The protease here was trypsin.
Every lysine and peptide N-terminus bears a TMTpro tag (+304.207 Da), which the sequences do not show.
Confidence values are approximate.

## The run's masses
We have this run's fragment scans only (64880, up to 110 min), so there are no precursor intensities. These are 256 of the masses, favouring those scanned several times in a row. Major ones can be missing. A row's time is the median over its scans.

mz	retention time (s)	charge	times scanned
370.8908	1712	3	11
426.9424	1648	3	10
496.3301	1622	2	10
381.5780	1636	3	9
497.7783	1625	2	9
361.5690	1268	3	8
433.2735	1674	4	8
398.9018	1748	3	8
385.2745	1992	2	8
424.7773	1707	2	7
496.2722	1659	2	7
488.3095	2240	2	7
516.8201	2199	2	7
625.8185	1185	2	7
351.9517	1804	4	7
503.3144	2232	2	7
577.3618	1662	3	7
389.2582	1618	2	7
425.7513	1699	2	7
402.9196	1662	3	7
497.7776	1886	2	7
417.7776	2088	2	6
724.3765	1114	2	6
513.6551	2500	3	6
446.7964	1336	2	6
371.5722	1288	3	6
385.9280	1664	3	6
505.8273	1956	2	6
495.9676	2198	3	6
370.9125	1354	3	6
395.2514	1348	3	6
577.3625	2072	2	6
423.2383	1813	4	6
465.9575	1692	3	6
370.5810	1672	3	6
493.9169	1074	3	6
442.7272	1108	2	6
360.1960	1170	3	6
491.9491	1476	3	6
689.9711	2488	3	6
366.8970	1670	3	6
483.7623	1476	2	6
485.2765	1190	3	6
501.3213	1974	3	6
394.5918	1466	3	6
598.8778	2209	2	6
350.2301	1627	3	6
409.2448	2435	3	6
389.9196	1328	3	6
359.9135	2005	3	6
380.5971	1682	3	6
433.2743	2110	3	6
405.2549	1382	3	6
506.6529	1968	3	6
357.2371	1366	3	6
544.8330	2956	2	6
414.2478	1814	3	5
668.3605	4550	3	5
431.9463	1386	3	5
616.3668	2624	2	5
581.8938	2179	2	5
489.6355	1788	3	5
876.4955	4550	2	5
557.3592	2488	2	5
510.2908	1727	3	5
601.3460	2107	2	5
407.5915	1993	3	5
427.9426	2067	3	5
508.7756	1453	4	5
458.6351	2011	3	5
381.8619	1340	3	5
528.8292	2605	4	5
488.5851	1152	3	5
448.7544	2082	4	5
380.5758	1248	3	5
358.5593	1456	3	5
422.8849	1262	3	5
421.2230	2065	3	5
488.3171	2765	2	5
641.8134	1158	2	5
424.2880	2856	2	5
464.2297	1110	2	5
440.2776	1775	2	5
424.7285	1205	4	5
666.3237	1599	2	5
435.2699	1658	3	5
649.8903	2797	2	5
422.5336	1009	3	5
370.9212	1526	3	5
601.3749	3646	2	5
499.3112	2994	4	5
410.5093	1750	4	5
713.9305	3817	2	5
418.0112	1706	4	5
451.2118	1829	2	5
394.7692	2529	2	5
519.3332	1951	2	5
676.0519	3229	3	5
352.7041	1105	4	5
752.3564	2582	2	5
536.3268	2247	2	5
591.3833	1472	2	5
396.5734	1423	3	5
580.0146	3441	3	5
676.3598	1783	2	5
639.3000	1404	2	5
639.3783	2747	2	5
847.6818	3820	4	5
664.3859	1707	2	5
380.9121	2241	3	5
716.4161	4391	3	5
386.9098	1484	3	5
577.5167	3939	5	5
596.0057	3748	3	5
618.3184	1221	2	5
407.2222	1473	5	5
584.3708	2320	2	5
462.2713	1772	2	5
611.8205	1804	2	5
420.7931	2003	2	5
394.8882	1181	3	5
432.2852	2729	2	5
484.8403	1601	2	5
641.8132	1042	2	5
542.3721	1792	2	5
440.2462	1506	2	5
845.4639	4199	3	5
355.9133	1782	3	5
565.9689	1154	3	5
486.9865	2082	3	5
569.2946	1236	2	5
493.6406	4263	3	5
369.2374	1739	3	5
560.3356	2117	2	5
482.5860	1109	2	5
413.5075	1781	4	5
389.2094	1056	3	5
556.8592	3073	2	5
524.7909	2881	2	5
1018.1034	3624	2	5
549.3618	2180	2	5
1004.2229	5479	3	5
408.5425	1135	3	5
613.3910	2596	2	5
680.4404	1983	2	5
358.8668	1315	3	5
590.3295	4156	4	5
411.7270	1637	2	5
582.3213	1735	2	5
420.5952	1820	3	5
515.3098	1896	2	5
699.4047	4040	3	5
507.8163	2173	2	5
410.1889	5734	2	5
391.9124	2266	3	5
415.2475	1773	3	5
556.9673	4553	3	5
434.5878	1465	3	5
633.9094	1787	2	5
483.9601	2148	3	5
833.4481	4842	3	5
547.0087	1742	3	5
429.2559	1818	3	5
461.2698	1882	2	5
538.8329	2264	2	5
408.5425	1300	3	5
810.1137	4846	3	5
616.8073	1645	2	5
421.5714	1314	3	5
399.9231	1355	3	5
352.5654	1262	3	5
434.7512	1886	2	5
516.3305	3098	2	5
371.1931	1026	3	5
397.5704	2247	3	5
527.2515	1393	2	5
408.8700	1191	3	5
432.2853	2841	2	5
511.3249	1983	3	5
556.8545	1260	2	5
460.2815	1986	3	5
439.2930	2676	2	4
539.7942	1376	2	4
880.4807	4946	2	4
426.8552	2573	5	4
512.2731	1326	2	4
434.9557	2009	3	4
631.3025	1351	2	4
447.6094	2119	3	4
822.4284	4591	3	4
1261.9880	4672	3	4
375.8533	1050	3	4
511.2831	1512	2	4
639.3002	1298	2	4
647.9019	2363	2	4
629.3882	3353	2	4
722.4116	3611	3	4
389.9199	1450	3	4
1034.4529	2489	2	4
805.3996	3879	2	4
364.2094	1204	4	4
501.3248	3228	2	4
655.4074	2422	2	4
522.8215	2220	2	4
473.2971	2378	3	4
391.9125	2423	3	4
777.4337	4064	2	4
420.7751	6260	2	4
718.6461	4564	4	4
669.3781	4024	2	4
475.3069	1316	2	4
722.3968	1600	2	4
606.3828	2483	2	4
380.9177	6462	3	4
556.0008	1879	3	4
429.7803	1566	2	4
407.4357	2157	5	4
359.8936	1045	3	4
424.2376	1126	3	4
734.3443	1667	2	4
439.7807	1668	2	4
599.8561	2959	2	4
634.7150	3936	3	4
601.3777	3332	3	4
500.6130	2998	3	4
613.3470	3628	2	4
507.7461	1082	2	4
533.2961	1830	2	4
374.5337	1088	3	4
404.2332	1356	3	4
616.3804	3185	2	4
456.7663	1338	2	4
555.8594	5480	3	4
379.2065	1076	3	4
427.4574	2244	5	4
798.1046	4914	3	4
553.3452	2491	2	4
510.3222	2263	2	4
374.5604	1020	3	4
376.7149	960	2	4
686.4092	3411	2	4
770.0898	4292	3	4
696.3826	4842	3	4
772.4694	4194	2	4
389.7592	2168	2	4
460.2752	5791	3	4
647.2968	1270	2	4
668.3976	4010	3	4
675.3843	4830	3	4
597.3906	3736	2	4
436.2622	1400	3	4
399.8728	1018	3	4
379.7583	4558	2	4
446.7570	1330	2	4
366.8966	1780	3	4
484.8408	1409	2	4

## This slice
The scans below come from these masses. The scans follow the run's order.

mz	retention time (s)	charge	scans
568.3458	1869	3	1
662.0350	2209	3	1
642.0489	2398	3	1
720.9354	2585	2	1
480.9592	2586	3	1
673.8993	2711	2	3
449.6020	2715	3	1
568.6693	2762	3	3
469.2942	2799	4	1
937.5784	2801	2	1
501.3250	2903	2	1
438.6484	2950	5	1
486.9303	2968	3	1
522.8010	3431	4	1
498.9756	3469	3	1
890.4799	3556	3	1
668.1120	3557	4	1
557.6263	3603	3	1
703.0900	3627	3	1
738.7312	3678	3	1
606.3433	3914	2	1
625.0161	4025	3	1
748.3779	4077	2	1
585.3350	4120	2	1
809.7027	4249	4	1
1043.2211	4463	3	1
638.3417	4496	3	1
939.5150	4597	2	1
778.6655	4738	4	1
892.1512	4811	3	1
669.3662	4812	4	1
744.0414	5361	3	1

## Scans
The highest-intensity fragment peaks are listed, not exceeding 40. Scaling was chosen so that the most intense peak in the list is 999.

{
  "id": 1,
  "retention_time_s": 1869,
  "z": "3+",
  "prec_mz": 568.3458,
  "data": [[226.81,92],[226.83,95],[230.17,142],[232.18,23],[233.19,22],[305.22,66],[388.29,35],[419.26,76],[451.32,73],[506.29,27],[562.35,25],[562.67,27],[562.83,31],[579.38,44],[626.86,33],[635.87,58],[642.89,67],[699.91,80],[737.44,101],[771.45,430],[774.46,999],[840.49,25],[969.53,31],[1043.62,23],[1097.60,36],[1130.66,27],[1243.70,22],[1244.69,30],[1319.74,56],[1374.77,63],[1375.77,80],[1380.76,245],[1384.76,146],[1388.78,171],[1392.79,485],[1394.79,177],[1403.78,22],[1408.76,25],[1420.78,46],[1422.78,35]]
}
Ranked matches: {"NSGKEQK": "90%"}
Assignments: [(305.22, "intact tag"), (419.26, "b1"), (451.32, "y1"), (506.29, "b2"), (562.35, "p-H2O+++"), (562.67, "p-NH3+++"), (562.83, "b5++"), (579.38, "y2"), (626.86, "b6++"), (642.89, "y6++")]

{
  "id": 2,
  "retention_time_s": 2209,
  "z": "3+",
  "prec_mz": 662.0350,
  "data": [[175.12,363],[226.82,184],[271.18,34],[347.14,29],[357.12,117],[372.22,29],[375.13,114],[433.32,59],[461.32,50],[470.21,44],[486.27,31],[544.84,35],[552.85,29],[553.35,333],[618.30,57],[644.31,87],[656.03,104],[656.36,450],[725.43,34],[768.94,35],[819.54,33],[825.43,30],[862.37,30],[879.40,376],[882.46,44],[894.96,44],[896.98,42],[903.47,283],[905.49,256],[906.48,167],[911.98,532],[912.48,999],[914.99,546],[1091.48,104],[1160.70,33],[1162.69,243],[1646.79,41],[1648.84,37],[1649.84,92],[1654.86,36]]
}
Ranked matches: {"RKPDNVMSASDR": "99%"}
Assignments: [(175.12, "y1"), (433.32, "a1"), (461.32, "b1"), (544.84, "b4-NH3++"), (553.35, "b4++"), (656.03, "p-H2O+++"), (656.36, "p-NH3+++"), (725.43, "b7++"), (768.94, "b8++"), (862.37, "y8-NH3"), (879.40, "y8"), (896.98, "b11-NH3++"), (905.49, "b11++"), (1091.48, "y10")]

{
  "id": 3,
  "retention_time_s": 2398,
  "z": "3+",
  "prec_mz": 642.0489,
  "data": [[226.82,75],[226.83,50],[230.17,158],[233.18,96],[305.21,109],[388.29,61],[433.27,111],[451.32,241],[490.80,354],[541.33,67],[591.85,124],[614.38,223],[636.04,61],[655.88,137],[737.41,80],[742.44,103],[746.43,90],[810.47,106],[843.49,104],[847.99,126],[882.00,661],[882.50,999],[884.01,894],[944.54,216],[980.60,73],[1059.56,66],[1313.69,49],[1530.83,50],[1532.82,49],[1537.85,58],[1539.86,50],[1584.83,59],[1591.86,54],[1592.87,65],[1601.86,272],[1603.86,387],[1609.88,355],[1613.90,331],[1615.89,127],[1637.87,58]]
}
Ranked matches: {"QKDTTQYK": "99%"}
Assignments: [(305.21, "intact tag"), (433.27, "b1"), (451.32, "y1"), (490.80, "b3++"), (541.33, "b4++"), (591.85, "b5++"), (614.38, "y2"), (636.04, "p-H2O+++"), (655.88, "b6++"), (737.41, "b7++"), (742.44, "y3"), (746.43, "y7++"), (843.49, "y4"), (944.54, "y5"), (980.60, "b3"), (1059.56, "y6")]

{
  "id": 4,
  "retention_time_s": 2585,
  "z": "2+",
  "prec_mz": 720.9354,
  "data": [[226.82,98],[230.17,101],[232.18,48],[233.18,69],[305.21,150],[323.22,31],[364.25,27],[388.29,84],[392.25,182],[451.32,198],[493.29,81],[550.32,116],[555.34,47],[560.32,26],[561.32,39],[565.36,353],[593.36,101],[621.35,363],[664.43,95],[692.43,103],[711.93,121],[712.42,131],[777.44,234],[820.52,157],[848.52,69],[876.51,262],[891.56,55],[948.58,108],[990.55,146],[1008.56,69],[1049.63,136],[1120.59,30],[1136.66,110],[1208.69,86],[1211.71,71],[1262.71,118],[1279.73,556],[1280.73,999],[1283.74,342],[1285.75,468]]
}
Ranked matches: {"STGAVGVNK": "99%"}
Assignments: [(305.21, "intact tag"), (364.25, "a1"), (392.25, "b1"), (451.32, "y1"), (493.29, "b2"), (550.32, "b3"), (565.36, "y2"), (593.36, "a4"), (621.35, "b4"), (664.43, "y3"), (711.93, "p-H2O++"), (712.42, "p-NH3++"), (777.44, "b6"), (820.52, "y5"), (848.52, "a7"), (876.51, "b7"), (891.56, "y6"), (948.58, "y7"), (990.55, "b8"), (1049.63, "y8")]

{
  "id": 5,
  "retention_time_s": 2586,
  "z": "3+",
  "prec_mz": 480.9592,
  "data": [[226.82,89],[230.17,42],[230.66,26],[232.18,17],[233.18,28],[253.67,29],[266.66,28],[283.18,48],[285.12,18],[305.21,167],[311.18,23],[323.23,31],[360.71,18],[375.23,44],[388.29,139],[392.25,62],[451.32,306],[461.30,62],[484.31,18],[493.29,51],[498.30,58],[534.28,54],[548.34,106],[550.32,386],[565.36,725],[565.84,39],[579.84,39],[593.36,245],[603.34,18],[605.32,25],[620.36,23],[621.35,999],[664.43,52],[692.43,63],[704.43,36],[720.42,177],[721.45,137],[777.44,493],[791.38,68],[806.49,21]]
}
Same neutral mass as scan 4, in a different charge state and at about the same time. Recurring here: scan 4's b1, b2, b3, b4, b6, y1, y2 and y3.
Ranked matches: {"STGAVGVNK": "99%"}
Assignments: [(283.18, "y2++"), (305.21, "intact tag"), (392.25, "b1"), (451.32, "y1"), (493.29, "b2"), (548.34, "y2-NH3"), (550.32, "b3"), (565.36, "y2"), (593.36, "a4"), (603.34, "b4-H2O"), (621.35, "b4"), (664.43, "y3"), (692.43, "a5"), (704.43, "y4-NH3"), (720.42, "b5"), (721.45, "y4"), (777.44, "b6")]

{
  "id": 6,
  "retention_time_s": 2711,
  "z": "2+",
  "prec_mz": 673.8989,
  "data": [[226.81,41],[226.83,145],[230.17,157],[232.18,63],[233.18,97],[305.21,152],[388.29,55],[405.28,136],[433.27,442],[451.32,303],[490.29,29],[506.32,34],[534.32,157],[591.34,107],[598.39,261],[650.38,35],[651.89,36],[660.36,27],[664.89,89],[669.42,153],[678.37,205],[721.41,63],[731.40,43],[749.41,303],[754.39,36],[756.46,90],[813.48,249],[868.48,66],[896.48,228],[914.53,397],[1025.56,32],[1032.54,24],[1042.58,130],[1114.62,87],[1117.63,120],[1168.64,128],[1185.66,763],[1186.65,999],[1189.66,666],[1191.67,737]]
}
Ranked matches: {"QTGSAFK": "99%"}
Assignments: [(305.21, "intact tag"), (405.28, "a1"), (433.27, "b1"), (451.32, "y1"), (506.32, "a2"), (534.32, "b2"), (591.34, "b3"), (598.39, "y2"), (650.38, "a4"), (660.36, "b4-H2O"), (664.89, "p-H2O++"), (669.42, "y3"), (678.37, "b4"), (721.41, "a5"), (731.40, "b5-H2O"), (749.41, "b5"), (756.46, "y4"), (813.48, "y5"), (868.48, "a6"), (896.48, "b6"), (914.53, "y6")]

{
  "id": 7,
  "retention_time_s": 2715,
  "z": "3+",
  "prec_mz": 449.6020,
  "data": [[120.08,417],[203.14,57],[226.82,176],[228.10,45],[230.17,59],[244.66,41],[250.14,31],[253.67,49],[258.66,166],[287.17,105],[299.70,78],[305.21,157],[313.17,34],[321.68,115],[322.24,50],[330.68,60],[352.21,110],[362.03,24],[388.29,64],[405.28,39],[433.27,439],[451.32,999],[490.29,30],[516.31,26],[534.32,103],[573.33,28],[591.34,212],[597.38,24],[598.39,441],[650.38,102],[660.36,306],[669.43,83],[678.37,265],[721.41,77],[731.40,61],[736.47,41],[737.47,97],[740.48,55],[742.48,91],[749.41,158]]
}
The same neutral mass as scan 6, in a different charge state and at about the same time. Shared peaks include scan 6's b1, b2, b3, b4, b5, y1, y2 and y3.
Ranked matches: {"QTGSAFK": "99%"}
Assignments: [(120.08, "F immonium"), (299.70, "y2++"), (305.21, "intact tag"), (405.28, "a1"), (433.27, "b1"), (451.32, "y1"), (516.31, "b2-H2O"), (534.32, "b2"), (573.33, "b3-H2O"), (591.34, "b3"), (598.39, "y2"), (650.38, "a4"), (660.36, "b4-H2O"), (669.43, "y3"), (678.37, "b4"), (721.41, "a5"), (731.40, "b5-H2O"), (749.41, "b5")]

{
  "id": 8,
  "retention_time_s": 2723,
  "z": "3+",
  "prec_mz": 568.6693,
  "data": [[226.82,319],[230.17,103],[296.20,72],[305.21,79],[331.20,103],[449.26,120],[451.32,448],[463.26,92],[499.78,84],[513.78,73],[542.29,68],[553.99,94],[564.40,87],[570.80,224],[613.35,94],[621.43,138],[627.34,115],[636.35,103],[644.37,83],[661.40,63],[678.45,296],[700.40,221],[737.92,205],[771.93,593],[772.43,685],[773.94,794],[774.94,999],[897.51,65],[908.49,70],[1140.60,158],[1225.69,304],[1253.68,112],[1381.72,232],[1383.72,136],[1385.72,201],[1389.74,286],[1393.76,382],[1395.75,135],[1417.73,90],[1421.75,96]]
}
Ranked matches: {"RAETYTGGLK": "99%"}
Assignments: [(305.21, "intact tag"), (331.20, "b3++"), (451.32, "y1"), (463.26, "b5++"), (513.78, "b6++"), (542.29, "b7++"), (564.40, "y2"), (570.80, "b8++"), (613.35, "y9-H2O++"), (621.43, "y3"), (627.34, "b9++"), (644.37, "b3-NH3"), (661.40, "b3"), (678.45, "y4"), (908.49, "b5-NH3"), (1140.60, "b8"), (1225.69, "a9"), (1253.68, "b9")]

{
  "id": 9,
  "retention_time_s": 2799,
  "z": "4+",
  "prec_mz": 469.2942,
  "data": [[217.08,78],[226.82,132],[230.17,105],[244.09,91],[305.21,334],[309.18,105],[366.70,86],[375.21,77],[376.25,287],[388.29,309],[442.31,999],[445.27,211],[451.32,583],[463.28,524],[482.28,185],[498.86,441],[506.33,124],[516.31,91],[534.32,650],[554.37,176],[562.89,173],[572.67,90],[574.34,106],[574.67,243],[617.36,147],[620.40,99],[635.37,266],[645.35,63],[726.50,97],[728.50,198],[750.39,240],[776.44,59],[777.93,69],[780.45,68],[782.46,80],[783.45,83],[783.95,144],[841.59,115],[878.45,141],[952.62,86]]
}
Ranked matches: {"ASATDQLKK": "99%"}
Assignments: [(217.08, "internal TD"), (244.09, "internal DQ"), (305.21, "intact tag"), (376.25, "b1"), (442.31, "y2++"), (445.27, "b2-H2O"), (451.32, "y1"), (463.28, "b2"), (498.86, "y3++"), (506.33, "a3"), (516.31, "b3-H2O"), (534.32, "b3"), (554.37, "y4-NH3++"), (562.89, "y4++"), (617.36, "b4-H2O"), (620.40, "y5++"), (635.37, "b4"), (750.39, "b5"), (878.45, "b6")]

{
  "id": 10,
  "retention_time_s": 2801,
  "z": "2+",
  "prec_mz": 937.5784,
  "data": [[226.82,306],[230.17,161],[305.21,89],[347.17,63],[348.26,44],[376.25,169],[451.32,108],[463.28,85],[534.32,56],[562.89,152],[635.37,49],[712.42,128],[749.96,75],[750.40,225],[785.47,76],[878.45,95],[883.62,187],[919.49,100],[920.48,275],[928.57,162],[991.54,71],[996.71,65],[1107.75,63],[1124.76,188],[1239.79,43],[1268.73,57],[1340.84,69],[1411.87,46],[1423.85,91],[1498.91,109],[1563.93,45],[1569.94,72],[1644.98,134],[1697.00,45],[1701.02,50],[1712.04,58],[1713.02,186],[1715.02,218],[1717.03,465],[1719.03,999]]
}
Same neutral mass as scan 9, in a different charge state and at about the same time. Shared peaks include that scan's b1, b2, b3, b4, b5, b6, y1 and y4++.
Ranked matches: {"ASATDQLKK": "99%"}
Assignments: [(305.21, "intact tag"), (348.26, "a1"), (376.25, "b1"), (451.32, "y1"), (463.28, "b2"), (534.32, "b3"), (562.89, "y4++"), (635.37, "b4"), (712.42, "b8++"), (749.96, "y8++"), (750.40, "b5"), (878.45, "b6"), (883.62, "y2"), (928.57, "p-H2O++"), (991.54, "b7"), (996.71, "y3"), (1107.75, "y4-NH3"), (1124.76, "y4"), (1239.79, "y5"), (1340.84, "y6"), (1411.87, "y7"), (1423.85, "b8"), (1498.91, "y8")]

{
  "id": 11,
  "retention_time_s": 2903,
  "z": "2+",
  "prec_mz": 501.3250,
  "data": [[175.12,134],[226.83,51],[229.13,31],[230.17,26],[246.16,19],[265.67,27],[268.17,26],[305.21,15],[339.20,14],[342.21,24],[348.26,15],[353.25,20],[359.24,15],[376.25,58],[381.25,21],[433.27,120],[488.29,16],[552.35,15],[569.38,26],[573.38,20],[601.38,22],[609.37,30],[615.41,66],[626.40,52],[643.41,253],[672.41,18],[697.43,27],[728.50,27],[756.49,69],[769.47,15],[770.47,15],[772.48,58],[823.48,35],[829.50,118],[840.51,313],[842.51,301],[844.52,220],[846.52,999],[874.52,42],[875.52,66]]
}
Ranked matches: {"AGPLIAR": "99%"}
Assignments: [(175.12, "y1"), (229.13, "y2-NH3"), (246.16, "y2"), (268.17, "internal GPL"), (305.21, "intact tag"), (342.21, "y3-NH3"), (348.26, "a1"), (359.24, "y3"), (376.25, "b1"), (381.25, "internal GPLI"), (433.27, "b2"), (552.35, "y5-NH3"), (569.38, "y5"), (609.37, "y6-NH3"), (615.41, "a4"), (626.40, "y6"), (643.41, "b4"), (728.50, "a5"), (756.49, "b5")]

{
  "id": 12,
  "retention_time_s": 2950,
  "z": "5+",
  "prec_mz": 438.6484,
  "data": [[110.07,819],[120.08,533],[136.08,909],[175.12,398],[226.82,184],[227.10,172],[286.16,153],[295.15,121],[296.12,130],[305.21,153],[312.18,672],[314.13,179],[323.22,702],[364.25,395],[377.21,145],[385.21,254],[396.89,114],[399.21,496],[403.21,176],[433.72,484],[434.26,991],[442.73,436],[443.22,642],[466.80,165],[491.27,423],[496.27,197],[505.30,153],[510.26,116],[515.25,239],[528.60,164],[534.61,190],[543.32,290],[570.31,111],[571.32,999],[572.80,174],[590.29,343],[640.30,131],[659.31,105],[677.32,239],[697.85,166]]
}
Ranked matches: {"AEYHALMHVERPK": "85%"}
Assignments: [(110.07, "H immonium"), (136.08, "Y immonium"), (305.21, "intact tag"), (403.21, "b4++"), (466.80, "y5++"), (505.30, "b2")]

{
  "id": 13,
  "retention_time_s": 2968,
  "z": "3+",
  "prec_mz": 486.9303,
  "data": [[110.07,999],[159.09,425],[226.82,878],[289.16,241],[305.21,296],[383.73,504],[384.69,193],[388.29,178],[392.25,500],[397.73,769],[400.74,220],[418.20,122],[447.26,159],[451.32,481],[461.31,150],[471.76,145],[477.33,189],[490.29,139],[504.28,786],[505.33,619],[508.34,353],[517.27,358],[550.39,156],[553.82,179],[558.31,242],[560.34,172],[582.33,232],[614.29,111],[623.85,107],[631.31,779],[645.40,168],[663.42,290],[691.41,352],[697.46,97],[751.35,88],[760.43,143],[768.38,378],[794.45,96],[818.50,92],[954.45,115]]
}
Ranked matches: {"SLWHNVENR": "99%"}
Assignments: [(110.07, "H immonium"), (159.09, "W immonium"), (289.16, "y2"), (305.21, "intact tag"), (384.69, "y6++"), (392.25, "b1"), (418.20, "y3"), (471.76, "b5++"), (477.33, "a2"), (505.33, "b2"), (517.27, "y4"), (614.29, "y5-NH3"), (631.31, "y5"), (663.42, "a3"), (691.41, "b3"), (751.35, "y6-NH3"), (768.38, "y6"), (954.45, "y7")]

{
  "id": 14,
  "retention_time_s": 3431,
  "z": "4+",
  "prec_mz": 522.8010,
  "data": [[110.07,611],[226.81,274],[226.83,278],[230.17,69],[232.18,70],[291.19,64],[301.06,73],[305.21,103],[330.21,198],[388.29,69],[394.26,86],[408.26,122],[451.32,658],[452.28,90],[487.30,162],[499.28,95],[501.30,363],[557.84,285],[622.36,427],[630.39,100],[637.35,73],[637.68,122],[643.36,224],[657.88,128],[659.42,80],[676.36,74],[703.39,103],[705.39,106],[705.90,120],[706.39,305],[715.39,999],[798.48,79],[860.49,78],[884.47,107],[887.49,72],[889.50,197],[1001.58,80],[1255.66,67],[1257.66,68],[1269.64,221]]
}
Ranked matches: {"RSVPAWLEADHAK": "99%"}
Assignments: [(110.07, "H immonium"), (305.21, "intact tag"), (330.21, "y3++"), (408.26, "b5++"), (451.32, "y1"), (501.30, "b6++"), (557.84, "b7++"), (622.36, "b8++"), (630.39, "b3-NH3"), (637.35, "y8++"), (657.88, "b9++"), (659.42, "y3"), (706.39, "b10-H2O++"), (715.39, "b10++"), (798.48, "b5-NH3"), (1001.58, "b6")]

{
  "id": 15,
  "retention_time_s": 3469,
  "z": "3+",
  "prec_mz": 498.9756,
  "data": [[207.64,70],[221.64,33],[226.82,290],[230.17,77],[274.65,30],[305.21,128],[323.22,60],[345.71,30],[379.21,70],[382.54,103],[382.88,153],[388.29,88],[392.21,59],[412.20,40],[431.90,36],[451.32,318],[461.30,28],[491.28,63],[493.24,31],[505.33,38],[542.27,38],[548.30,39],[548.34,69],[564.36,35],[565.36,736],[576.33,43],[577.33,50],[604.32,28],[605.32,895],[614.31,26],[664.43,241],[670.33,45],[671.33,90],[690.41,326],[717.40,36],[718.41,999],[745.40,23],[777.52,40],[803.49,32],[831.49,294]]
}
Ranked matches: {"GEGGILVNK": "99%"}
Assignments: [(305.21, "intact tag"), (451.32, "y1"), (491.28, "b2"), (548.30, "b3"), (548.34, "y2-NH3"), (565.36, "y2"), (577.33, "a4"), (605.32, "b4"), (664.43, "y3"), (690.41, "a5"), (718.41, "b5"), (777.52, "y4"), (803.49, "a6"), (831.49, "b6")]

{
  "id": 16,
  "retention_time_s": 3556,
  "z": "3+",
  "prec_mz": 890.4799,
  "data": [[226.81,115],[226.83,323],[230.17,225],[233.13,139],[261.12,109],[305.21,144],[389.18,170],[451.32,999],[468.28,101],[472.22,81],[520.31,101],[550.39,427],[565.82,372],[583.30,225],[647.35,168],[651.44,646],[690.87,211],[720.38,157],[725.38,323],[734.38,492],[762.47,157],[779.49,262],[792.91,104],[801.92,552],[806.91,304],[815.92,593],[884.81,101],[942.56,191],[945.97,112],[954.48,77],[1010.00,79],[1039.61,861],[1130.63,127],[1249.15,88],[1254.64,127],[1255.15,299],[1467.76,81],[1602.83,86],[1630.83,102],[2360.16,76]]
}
Ranked matches: {"YDKDYSSYPYQTVK": "99%"}
Assignments: [(233.13, "internal YP-CO"), (261.12, "internal YP"), (305.21, "intact tag"), (389.18, "internal PYQ"), (451.32, "y1"), (468.28, "b1"), (520.31, "y6++"), (550.39, "y2"), (565.82, "b4++"), (583.30, "b2"), (647.35, "b5++"), (651.44, "y3"), (690.87, "b6++"), (725.38, "b7-H2O++"), (734.38, "b7++"), (762.47, "y4-NH3"), (779.49, "y4"), (806.91, "b8-H2O++"), (815.92, "b8++"), (884.81, "p-NH3+++"), (942.56, "y5"), (945.97, "b10++"), (1010.00, "b11++"), (1039.61, "y6"), (1130.63, "b4"), (1467.76, "b7"), (1602.83, "a8"), (1630.83, "b8")]

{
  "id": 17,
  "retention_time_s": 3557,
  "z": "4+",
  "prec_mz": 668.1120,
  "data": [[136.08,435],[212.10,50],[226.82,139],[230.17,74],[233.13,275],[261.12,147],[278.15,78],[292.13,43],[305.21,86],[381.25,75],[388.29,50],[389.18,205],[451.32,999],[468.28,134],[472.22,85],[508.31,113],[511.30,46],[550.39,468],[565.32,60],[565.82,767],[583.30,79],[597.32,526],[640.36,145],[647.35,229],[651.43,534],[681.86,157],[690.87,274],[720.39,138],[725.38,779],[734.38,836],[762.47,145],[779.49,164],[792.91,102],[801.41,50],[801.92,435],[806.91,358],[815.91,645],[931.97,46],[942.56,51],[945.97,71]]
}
The same neutral mass as scan 16, at another charge and at about the same time. Shared peaks include that scan's b7++, b8++, b10++, y1, y2, y3, y4 and y5.
Ranked matches: {"YDKDYSSYPYQTVK": "99%"}
Assignments: [(136.08, "Y immonium"), (233.13, "internal YP-CO"), (261.12, "internal YP"), (292.13, "internal YQ"), (305.21, "intact tag"), (381.25, "y4-H2O++"), (389.18, "internal PYQ"), (451.32, "y1"), (468.28, "b1"), (508.31, "b3++"), (511.30, "y6-H2O++"), (550.39, "y2"), (565.82, "b4++"), (583.30, "b2"), (647.35, "b5++"), (651.43, "y3"), (681.86, "b6-H2O++"), (690.87, "b6++"), (725.38, "b7-H2O++"), (734.38, "b7++"), (762.47, "y4-NH3"), (779.49, "y4"), (806.91, "b8-H2O++"), (815.91, "b8++"), (942.56, "y5"), (945.97, "b10++")]

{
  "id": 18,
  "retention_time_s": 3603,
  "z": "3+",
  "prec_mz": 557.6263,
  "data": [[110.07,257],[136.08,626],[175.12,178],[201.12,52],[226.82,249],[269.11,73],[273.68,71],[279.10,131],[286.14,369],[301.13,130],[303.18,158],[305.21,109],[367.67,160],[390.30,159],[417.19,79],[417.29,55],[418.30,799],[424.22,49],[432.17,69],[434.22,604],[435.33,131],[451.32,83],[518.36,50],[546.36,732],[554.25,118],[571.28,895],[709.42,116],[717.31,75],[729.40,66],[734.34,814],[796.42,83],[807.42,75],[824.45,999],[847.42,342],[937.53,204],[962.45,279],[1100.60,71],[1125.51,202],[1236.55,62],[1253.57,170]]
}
Ranked matches: {"IQYDIYHMQR": "99%"}
Assignments: [(110.07, "H immonium"), (136.08, "Y immonium"), (175.12, "y1"), (269.11, "internal HM"), (279.10, "internal YD"), (286.14, "y4++"), (301.13, "internal YH"), (303.18, "y2"), (305.21, "intact tag"), (367.67, "y5++"), (390.30, "a1"), (417.19, "y3-NH3"), (418.30, "b1"), (424.22, "y6++"), (432.17, "internal YHM"), (434.22, "y3"), (518.36, "a2"), (546.36, "b2"), (554.25, "y4-NH3"), (571.28, "y4"), (709.42, "b3"), (717.31, "y5-NH3"), (734.34, "y5"), (807.42, "b4-NH3"), (824.45, "b4"), (847.42, "y6"), (937.53, "b5"), (962.45, "y7"), (1100.60, "b6"), (1125.51, "y8"), (1236.55, "y9-NH3"), (1253.57, "y9")]

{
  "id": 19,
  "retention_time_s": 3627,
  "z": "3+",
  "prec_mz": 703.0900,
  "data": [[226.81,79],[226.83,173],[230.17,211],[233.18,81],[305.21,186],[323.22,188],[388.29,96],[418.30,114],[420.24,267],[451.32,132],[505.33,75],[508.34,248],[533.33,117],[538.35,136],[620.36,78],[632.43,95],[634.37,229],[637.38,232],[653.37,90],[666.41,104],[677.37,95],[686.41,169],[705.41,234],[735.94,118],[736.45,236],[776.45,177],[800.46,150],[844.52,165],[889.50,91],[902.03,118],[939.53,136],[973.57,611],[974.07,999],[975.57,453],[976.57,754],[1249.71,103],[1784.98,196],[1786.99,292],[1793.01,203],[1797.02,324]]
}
Ranked matches: {"DISGVYKVEGK": "99%"}
Assignments: [(305.21, "intact tag"), (420.24, "b1"), (451.32, "y1"), (505.33, "a2"), (508.34, "y2"), (533.33, "b2"), (620.36, "b3"), (637.38, "y3"), (666.41, "y6++"), (686.41, "b7++"), (735.94, "b8++"), (736.45, "y4"), (776.45, "b5"), (800.46, "b9++"), (844.52, "y10++")]

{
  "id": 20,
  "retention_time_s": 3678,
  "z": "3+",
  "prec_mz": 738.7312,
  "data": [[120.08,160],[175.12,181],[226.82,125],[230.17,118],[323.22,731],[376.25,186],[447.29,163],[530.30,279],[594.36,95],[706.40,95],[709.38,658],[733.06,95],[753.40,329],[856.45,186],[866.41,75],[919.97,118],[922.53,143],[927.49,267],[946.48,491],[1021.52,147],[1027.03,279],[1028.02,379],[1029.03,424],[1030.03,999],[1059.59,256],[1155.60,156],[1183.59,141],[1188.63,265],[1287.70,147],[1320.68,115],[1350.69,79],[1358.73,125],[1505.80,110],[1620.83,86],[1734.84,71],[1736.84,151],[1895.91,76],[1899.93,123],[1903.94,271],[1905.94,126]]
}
Ranked matches: none found

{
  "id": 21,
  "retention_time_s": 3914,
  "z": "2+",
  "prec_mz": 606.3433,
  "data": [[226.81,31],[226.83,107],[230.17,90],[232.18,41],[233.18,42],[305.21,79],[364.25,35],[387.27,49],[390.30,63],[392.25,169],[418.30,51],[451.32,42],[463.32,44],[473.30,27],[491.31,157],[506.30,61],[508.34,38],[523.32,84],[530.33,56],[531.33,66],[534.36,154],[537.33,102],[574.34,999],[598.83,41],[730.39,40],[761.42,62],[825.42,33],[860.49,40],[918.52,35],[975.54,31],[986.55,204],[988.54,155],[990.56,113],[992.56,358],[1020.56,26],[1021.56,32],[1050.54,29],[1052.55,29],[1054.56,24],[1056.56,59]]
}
Ranked matches: {"IMM(+15.99)EVIR": "55%", "IM(+15.99)MEVIR": "35%"}
The doubt is over which residue is modified.
Assignments under the best match: [(305.21, "intact tag"), (387.27, "y3"), (390.30, "a1"), (418.30, "b1"), (531.33, "b2-H2O"), (574.34, "p-CH4SO++"), (730.39, "y6-CH4SO"), (761.42, "b4-CH4SO"), (825.42, "b4"), (860.49, "b5-CH4SO")]

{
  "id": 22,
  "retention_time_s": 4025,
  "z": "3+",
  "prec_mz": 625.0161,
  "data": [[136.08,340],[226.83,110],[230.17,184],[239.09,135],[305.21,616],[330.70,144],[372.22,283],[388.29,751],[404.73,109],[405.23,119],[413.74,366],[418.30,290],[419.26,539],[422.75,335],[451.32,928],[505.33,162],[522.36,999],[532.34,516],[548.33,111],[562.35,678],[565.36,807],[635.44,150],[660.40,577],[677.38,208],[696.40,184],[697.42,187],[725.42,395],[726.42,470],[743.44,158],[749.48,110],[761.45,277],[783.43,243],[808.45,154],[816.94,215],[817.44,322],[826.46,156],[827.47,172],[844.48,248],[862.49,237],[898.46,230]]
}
Ranked matches: {"NLQTTLDSMNK": "99%"}
Assignments: [(305.21, "intact tag"), (419.26, "b1"), (451.32, "y1"), (532.34, "b2"), (548.33, "y2-NH3"), (565.36, "y2"), (660.40, "b3"), (696.40, "y3"), (743.44, "b4-H2O"), (761.45, "b4"), (783.43, "y4"), (844.48, "b5-H2O"), (862.49, "b5"), (898.46, "y5")]
Likely co-fragmented peptide: LSGYTEDEKLNIAK (4+), giving b2 505.33, y2 522.36, b3 562.35, y3 635.44, b4 725.42, y4 749.48, b5 826.46

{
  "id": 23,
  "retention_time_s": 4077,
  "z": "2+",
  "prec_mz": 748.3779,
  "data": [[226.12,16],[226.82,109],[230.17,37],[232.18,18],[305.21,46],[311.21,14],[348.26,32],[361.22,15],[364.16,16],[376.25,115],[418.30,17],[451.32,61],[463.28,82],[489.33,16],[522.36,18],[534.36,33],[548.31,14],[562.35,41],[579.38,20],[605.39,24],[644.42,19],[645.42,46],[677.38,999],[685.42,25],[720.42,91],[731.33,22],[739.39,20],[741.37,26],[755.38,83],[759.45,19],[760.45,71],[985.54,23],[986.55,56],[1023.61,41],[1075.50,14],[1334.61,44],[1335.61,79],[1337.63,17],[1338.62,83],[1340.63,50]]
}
Ranked matches: {"FSSDYGNVFR": "60%"}
Assignments: [(305.21, "intact tag"), (741.37, "b4"), (755.38, "y6"), (1075.50, "b7")]
Likely co-fragmented peptide: LAVGDPEHVPAGIYAK (3+), giving y1 451.32, b2 489.33, y2 522.36, b4 645.42, y3 685.42, b5 760.45, b7 986.55, y7 1023.61

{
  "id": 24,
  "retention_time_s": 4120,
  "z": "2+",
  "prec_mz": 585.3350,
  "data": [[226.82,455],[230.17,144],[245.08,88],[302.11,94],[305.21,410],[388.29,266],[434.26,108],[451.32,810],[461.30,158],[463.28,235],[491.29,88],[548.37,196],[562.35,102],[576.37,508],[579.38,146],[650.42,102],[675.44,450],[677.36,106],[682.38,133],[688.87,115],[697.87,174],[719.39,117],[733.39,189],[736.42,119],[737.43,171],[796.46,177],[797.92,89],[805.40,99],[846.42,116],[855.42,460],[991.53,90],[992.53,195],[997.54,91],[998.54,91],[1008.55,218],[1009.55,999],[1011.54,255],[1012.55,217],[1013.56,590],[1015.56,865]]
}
Ranked matches: {"EAPFVFR": "60%"}
Assignments: [(305.21, "intact tag"), (434.26, "b1"), (719.39, "y6-NH3"), (736.42, "y6")]

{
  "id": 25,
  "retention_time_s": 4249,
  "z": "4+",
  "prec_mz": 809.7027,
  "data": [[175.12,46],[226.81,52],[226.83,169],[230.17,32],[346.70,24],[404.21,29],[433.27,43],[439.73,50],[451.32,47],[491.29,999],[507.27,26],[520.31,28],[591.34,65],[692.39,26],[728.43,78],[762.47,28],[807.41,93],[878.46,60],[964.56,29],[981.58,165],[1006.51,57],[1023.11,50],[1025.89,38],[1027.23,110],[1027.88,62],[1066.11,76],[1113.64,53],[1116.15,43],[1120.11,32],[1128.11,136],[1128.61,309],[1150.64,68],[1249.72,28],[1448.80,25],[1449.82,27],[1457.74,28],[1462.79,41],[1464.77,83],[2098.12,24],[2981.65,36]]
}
Ranked matches: {"QSATDAQVSGMLTLKDPRPEIITR": "90%"}
Assignments: [(175.12, "y1"), (433.27, "b1"), (491.29, "y8++"), (520.31, "b2"), (591.34, "b3"), (692.39, "b4"), (728.43, "y6"), (762.47, "internal TLKD"), (807.41, "b5"), (878.46, "b6"), (964.56, "y8-NH3"), (981.58, "y8"), (1006.51, "b7"), (1066.11, "y16++"), (1128.11, "b16++"), (1128.61, "b16++ isotope")]

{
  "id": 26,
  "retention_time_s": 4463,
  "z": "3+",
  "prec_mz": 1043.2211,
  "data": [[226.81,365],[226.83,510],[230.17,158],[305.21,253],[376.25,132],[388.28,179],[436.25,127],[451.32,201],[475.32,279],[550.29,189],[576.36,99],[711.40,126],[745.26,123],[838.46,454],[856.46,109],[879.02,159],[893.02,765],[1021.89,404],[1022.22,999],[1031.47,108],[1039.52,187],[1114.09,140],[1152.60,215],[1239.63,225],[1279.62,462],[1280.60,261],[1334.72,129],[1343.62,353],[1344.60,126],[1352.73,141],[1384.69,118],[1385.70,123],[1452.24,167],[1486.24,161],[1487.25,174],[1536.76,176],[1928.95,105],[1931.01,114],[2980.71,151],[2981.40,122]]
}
Ranked matches: {"GLTFDSGGISIKPSEGM(+15.99)DEMK": "90%", "GLTFDSGGISIKP(+15.99)SEGMDEMK": "5%"}
The doubt is over which residue is modified.
Assignments under the best match: [(305.21, "intact tag"), (451.32, "y1"), (475.32, "b2"), (576.36, "b3"), (711.40, "y3"), (838.46, "b5"), (893.02, "b12++"), (1039.52, "b8"), (1152.60, "b9"), (1239.63, "b10"), (1334.72, "b11-H2O"), (1343.62, "y9"), (1352.73, "b11")]

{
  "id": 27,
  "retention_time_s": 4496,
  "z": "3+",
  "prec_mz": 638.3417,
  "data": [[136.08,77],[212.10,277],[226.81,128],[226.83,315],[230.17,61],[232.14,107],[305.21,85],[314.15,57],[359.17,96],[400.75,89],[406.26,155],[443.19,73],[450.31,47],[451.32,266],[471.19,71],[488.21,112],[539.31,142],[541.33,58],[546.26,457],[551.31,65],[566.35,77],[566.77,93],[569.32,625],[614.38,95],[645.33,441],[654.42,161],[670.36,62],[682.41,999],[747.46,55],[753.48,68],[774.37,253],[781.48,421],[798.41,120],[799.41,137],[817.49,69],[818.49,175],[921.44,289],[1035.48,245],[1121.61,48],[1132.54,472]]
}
Ranked matches: {"TYLVPNFEVGQEGR": "99%"}
Assignments: [(136.08, "Y immonium"), (212.10, "internal PN"), (232.14, "y2"), (305.21, "intact tag"), (359.17, "internal PNF"), (406.26, "b1"), (488.21, "internal PNFE"), (541.33, "a2"), (546.26, "y5"), (551.31, "b2-H2O"), (566.77, "y10++"), (569.32, "b2"), (645.33, "y6"), (654.42, "a3"), (682.41, "b3"), (753.48, "a4"), (774.37, "y7"), (781.48, "b4"), (921.44, "y8"), (1035.48, "y9"), (1132.54, "y10")]

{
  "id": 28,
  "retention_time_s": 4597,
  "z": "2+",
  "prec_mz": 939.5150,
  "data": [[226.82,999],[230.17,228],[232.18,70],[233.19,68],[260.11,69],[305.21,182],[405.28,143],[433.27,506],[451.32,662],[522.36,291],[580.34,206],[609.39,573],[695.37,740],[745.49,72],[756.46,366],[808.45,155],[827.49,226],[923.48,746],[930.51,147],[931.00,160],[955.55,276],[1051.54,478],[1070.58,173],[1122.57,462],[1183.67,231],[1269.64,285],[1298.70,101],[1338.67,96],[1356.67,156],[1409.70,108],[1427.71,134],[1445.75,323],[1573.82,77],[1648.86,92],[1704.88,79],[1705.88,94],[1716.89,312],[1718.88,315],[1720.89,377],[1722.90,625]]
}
Ranked matches: {"QFDLDQAFSAK": "99%"}
Assignments: [(305.21, "intact tag"), (405.28, "a1"), (433.27, "b1"), (451.32, "y1"), (522.36, "y2"), (580.34, "b2"), (609.39, "y3"), (695.37, "b3"), (756.46, "y4"), (808.45, "b4"), (827.49, "y5"), (923.48, "b5"), (930.51, "p-H2O++"), (931.00, "p-NH3++"), (955.55, "y6"), (1051.54, "b6"), (1070.58, "y7"), (1122.57, "b7"), (1183.67, "y8"), (1269.64, "b8"), (1298.70, "y9"), (1338.67, "b9-H2O"), (1356.67, "b9"), (1409.70, "b10-H2O"), (1427.71, "b10"), (1445.75, "y10")]

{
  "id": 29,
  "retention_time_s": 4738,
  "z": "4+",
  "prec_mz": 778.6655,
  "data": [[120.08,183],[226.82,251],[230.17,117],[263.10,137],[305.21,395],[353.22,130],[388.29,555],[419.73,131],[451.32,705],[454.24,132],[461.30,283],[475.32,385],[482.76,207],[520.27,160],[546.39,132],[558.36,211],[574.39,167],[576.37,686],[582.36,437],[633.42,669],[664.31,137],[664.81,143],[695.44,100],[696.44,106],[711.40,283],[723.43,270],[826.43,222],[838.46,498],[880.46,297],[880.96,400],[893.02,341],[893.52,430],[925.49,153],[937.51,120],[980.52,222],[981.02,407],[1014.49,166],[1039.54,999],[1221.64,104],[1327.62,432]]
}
Relative to scan 26, the neutral mass is about 16.01 Da lighter. The peaks in common include that scan's b2, b3, b5, b8, b12++, y1 and y3. Moved by the same mass: that scan's y9 to 1327.62.
Ranked matches: {"GLTFDSGGISIKPSEGMDEMK": "98%"}
Assignments: [(120.08, "F immonium"), (263.10, "internal FD"), (305.21, "intact tag"), (451.32, "y1"), (475.32, "b2"), (546.39, "internal IK"), (558.36, "b3-H2O"), (576.37, "b3"), (582.36, "y2"), (633.42, "internal SIK"), (664.31, "y9++"), (664.81, "y9++ isotope"), (695.44, "a4"), (711.40, "y3"), (723.43, "b4"), (826.43, "y4"), (838.46, "b5"), (880.46, "y10++"), (880.96, "y10++ isotope"), (893.02, "b12++"), (893.52, "b12++ isotope"), (925.49, "b6"), (980.52, "y12++"), (981.02, "y12++ isotope"), (1014.49, "y6"), (1039.54, "b8"), (1221.64, "b10-H2O"), (1327.62, "y9")]

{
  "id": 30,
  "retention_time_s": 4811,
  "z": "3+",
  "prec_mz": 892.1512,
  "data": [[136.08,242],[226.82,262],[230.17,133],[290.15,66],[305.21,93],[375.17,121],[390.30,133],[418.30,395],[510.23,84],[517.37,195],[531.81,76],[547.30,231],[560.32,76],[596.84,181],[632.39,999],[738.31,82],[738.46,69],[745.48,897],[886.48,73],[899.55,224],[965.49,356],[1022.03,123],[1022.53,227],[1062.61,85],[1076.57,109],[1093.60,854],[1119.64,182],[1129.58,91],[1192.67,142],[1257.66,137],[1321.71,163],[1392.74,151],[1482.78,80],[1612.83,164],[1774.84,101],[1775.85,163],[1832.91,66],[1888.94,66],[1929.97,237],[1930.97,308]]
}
Ranked matches: {"LVDLPGYGYAEVPEEMKR": "99%"}
Assignments: [(136.08, "Y immonium"), (305.21, "intact tag"), (375.17, "internal PGYG"), (390.30, "a1"), (418.30, "b1"), (517.37, "b2"), (547.30, "y6++"), (596.84, "y7++"), (632.39, "b3"), (738.46, "y3"), (745.48, "b4"), (886.48, "p-NH3+++"), (899.55, "b6"), (965.49, "y14++"), (1022.03, "y15++"), (1022.53, "y15++ isotope"), (1062.61, "b7"), (1076.57, "y6-NH3"), (1093.60, "y6"), (1119.64, "b8"), (1192.67, "y7"), (1321.71, "y8"), (1392.74, "y9"), (1482.78, "b11"), (1612.83, "y11"), (1832.91, "y13"), (1929.97, "y14"), (1930.97, "y14 isotope")]

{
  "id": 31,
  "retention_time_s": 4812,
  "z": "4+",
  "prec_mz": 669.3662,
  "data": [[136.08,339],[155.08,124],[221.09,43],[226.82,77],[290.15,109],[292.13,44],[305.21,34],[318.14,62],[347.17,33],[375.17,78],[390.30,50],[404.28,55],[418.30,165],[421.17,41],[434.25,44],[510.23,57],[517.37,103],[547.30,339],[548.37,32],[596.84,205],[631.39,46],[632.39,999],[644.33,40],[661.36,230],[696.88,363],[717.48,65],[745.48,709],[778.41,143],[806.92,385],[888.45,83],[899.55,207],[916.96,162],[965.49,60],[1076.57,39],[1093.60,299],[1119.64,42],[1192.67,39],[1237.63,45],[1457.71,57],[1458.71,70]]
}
Same neutral mass as scan 30, in a different charge state and at about the same time. The peaks in common include scan 30's b4, b6, b8, y6, y6++, y7, y7++ and y14++.
Ranked matches: {"LVDLPGYGYAEVPEEMKR": "99%"}
Assignments: [(136.08, "Y immonium"), (155.08, "internal PG"), (221.09, "internal GY"), (292.13, "internal GYA"), (305.21, "intact tag"), (318.14, "internal PGY"), (375.17, "internal PGYG"), (390.30, "a1"), (418.30, "b1"), (421.17, "internal GYAE"), (434.25, "y4++"), (517.37, "b2"), (547.30, "y6++"), (596.84, "y7++"), (632.39, "b3"), (661.36, "y8++"), (696.88, "y9++"), (717.48, "a4"), (745.48, "b4"), (778.41, "y10++"), (806.92, "y11++"), (888.45, "y12++"), (899.55, "b6"), (916.96, "y13++"), (965.49, "y14++"), (1076.57, "y6-NH3"), (1093.60, "y6"), (1119.64, "b8"), (1192.67, "y7")]

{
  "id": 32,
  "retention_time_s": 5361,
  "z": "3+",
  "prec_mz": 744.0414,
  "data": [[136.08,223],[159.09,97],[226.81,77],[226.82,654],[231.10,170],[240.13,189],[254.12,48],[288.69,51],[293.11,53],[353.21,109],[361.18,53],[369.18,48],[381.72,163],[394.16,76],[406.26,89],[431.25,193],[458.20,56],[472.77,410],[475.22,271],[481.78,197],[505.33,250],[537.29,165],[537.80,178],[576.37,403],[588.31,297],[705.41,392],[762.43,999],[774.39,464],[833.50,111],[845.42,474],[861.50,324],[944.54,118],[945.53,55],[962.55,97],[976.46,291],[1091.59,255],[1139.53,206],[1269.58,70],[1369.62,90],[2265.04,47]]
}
Ranked matches: {"TVAEGVTEYMAWLNRDA": "99%"}
Assignments: [(136.08, "Y immonium"), (159.09, "W immonium"), (231.10, "internal TE"), (293.11, "internal EY"), (361.18, "y3"), (394.16, "internal TEY"), (406.26, "b1"), (458.20, "y4-NH3"), (475.22, "y4"), (505.33, "b2"), (576.37, "b3"), (588.31, "y5"), (705.41, "b4"), (762.43, "b5"), (774.39, "y6"), (833.50, "a6"), (845.42, "y7"), (861.50, "b6"), (944.54, "b7-H2O"), (962.55, "b7"), (976.46, "y8"), (1091.59, "b8"), (1139.53, "y9"), (1369.62, "y11")]

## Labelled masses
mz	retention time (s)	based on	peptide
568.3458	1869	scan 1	NSGKEQK
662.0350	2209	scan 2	RKPDNVMSASDR
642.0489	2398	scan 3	QKDTTQYK
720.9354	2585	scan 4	STGAVGVNK
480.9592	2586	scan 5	STGAVGVNK
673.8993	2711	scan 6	QTGSAFK
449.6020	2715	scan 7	QTGSAFK
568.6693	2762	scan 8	RAETYTGGLK
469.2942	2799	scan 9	ASATDQLKK
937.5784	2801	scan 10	ASATDQLKK
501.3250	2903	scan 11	AGPLIAR
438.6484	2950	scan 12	AEYHALMHVERPK
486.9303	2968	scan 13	SLWHNVENR
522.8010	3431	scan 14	RSVPAWLEADHAK
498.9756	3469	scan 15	GEGGILVNK
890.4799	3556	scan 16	YDKDYSSYPYQTVK
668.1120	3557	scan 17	YDKDYSSYPYQTVK
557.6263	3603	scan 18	IQYDIYHMQR
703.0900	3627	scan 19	DISGVYKVEGK
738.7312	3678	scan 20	unknown
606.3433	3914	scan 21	IMM(+15.99)EVIR (site uncertain)
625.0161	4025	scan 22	NLQTTLDSMNK
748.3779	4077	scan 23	FSSDYGNVFR (uncertain)
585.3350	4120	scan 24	EAPFVFR (uncertain)
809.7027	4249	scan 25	QSATDAQVSGMLTLKDPRPEIITR
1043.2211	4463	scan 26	GLTFDSGGISIKPSEGM(+15.99)DEMK (site uncertain)
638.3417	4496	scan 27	TYLVPNFEVGQEGR
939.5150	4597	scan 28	QFDLDQAFSAK
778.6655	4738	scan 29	GLTFDSGGISIKPSEGMDEMK
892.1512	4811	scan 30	LVDLPGYGYAEVPEEMKR
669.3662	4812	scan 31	LVDLPGYGYAEVPEEMKR
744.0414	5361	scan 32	TVAEGVTEYMAWLNRDA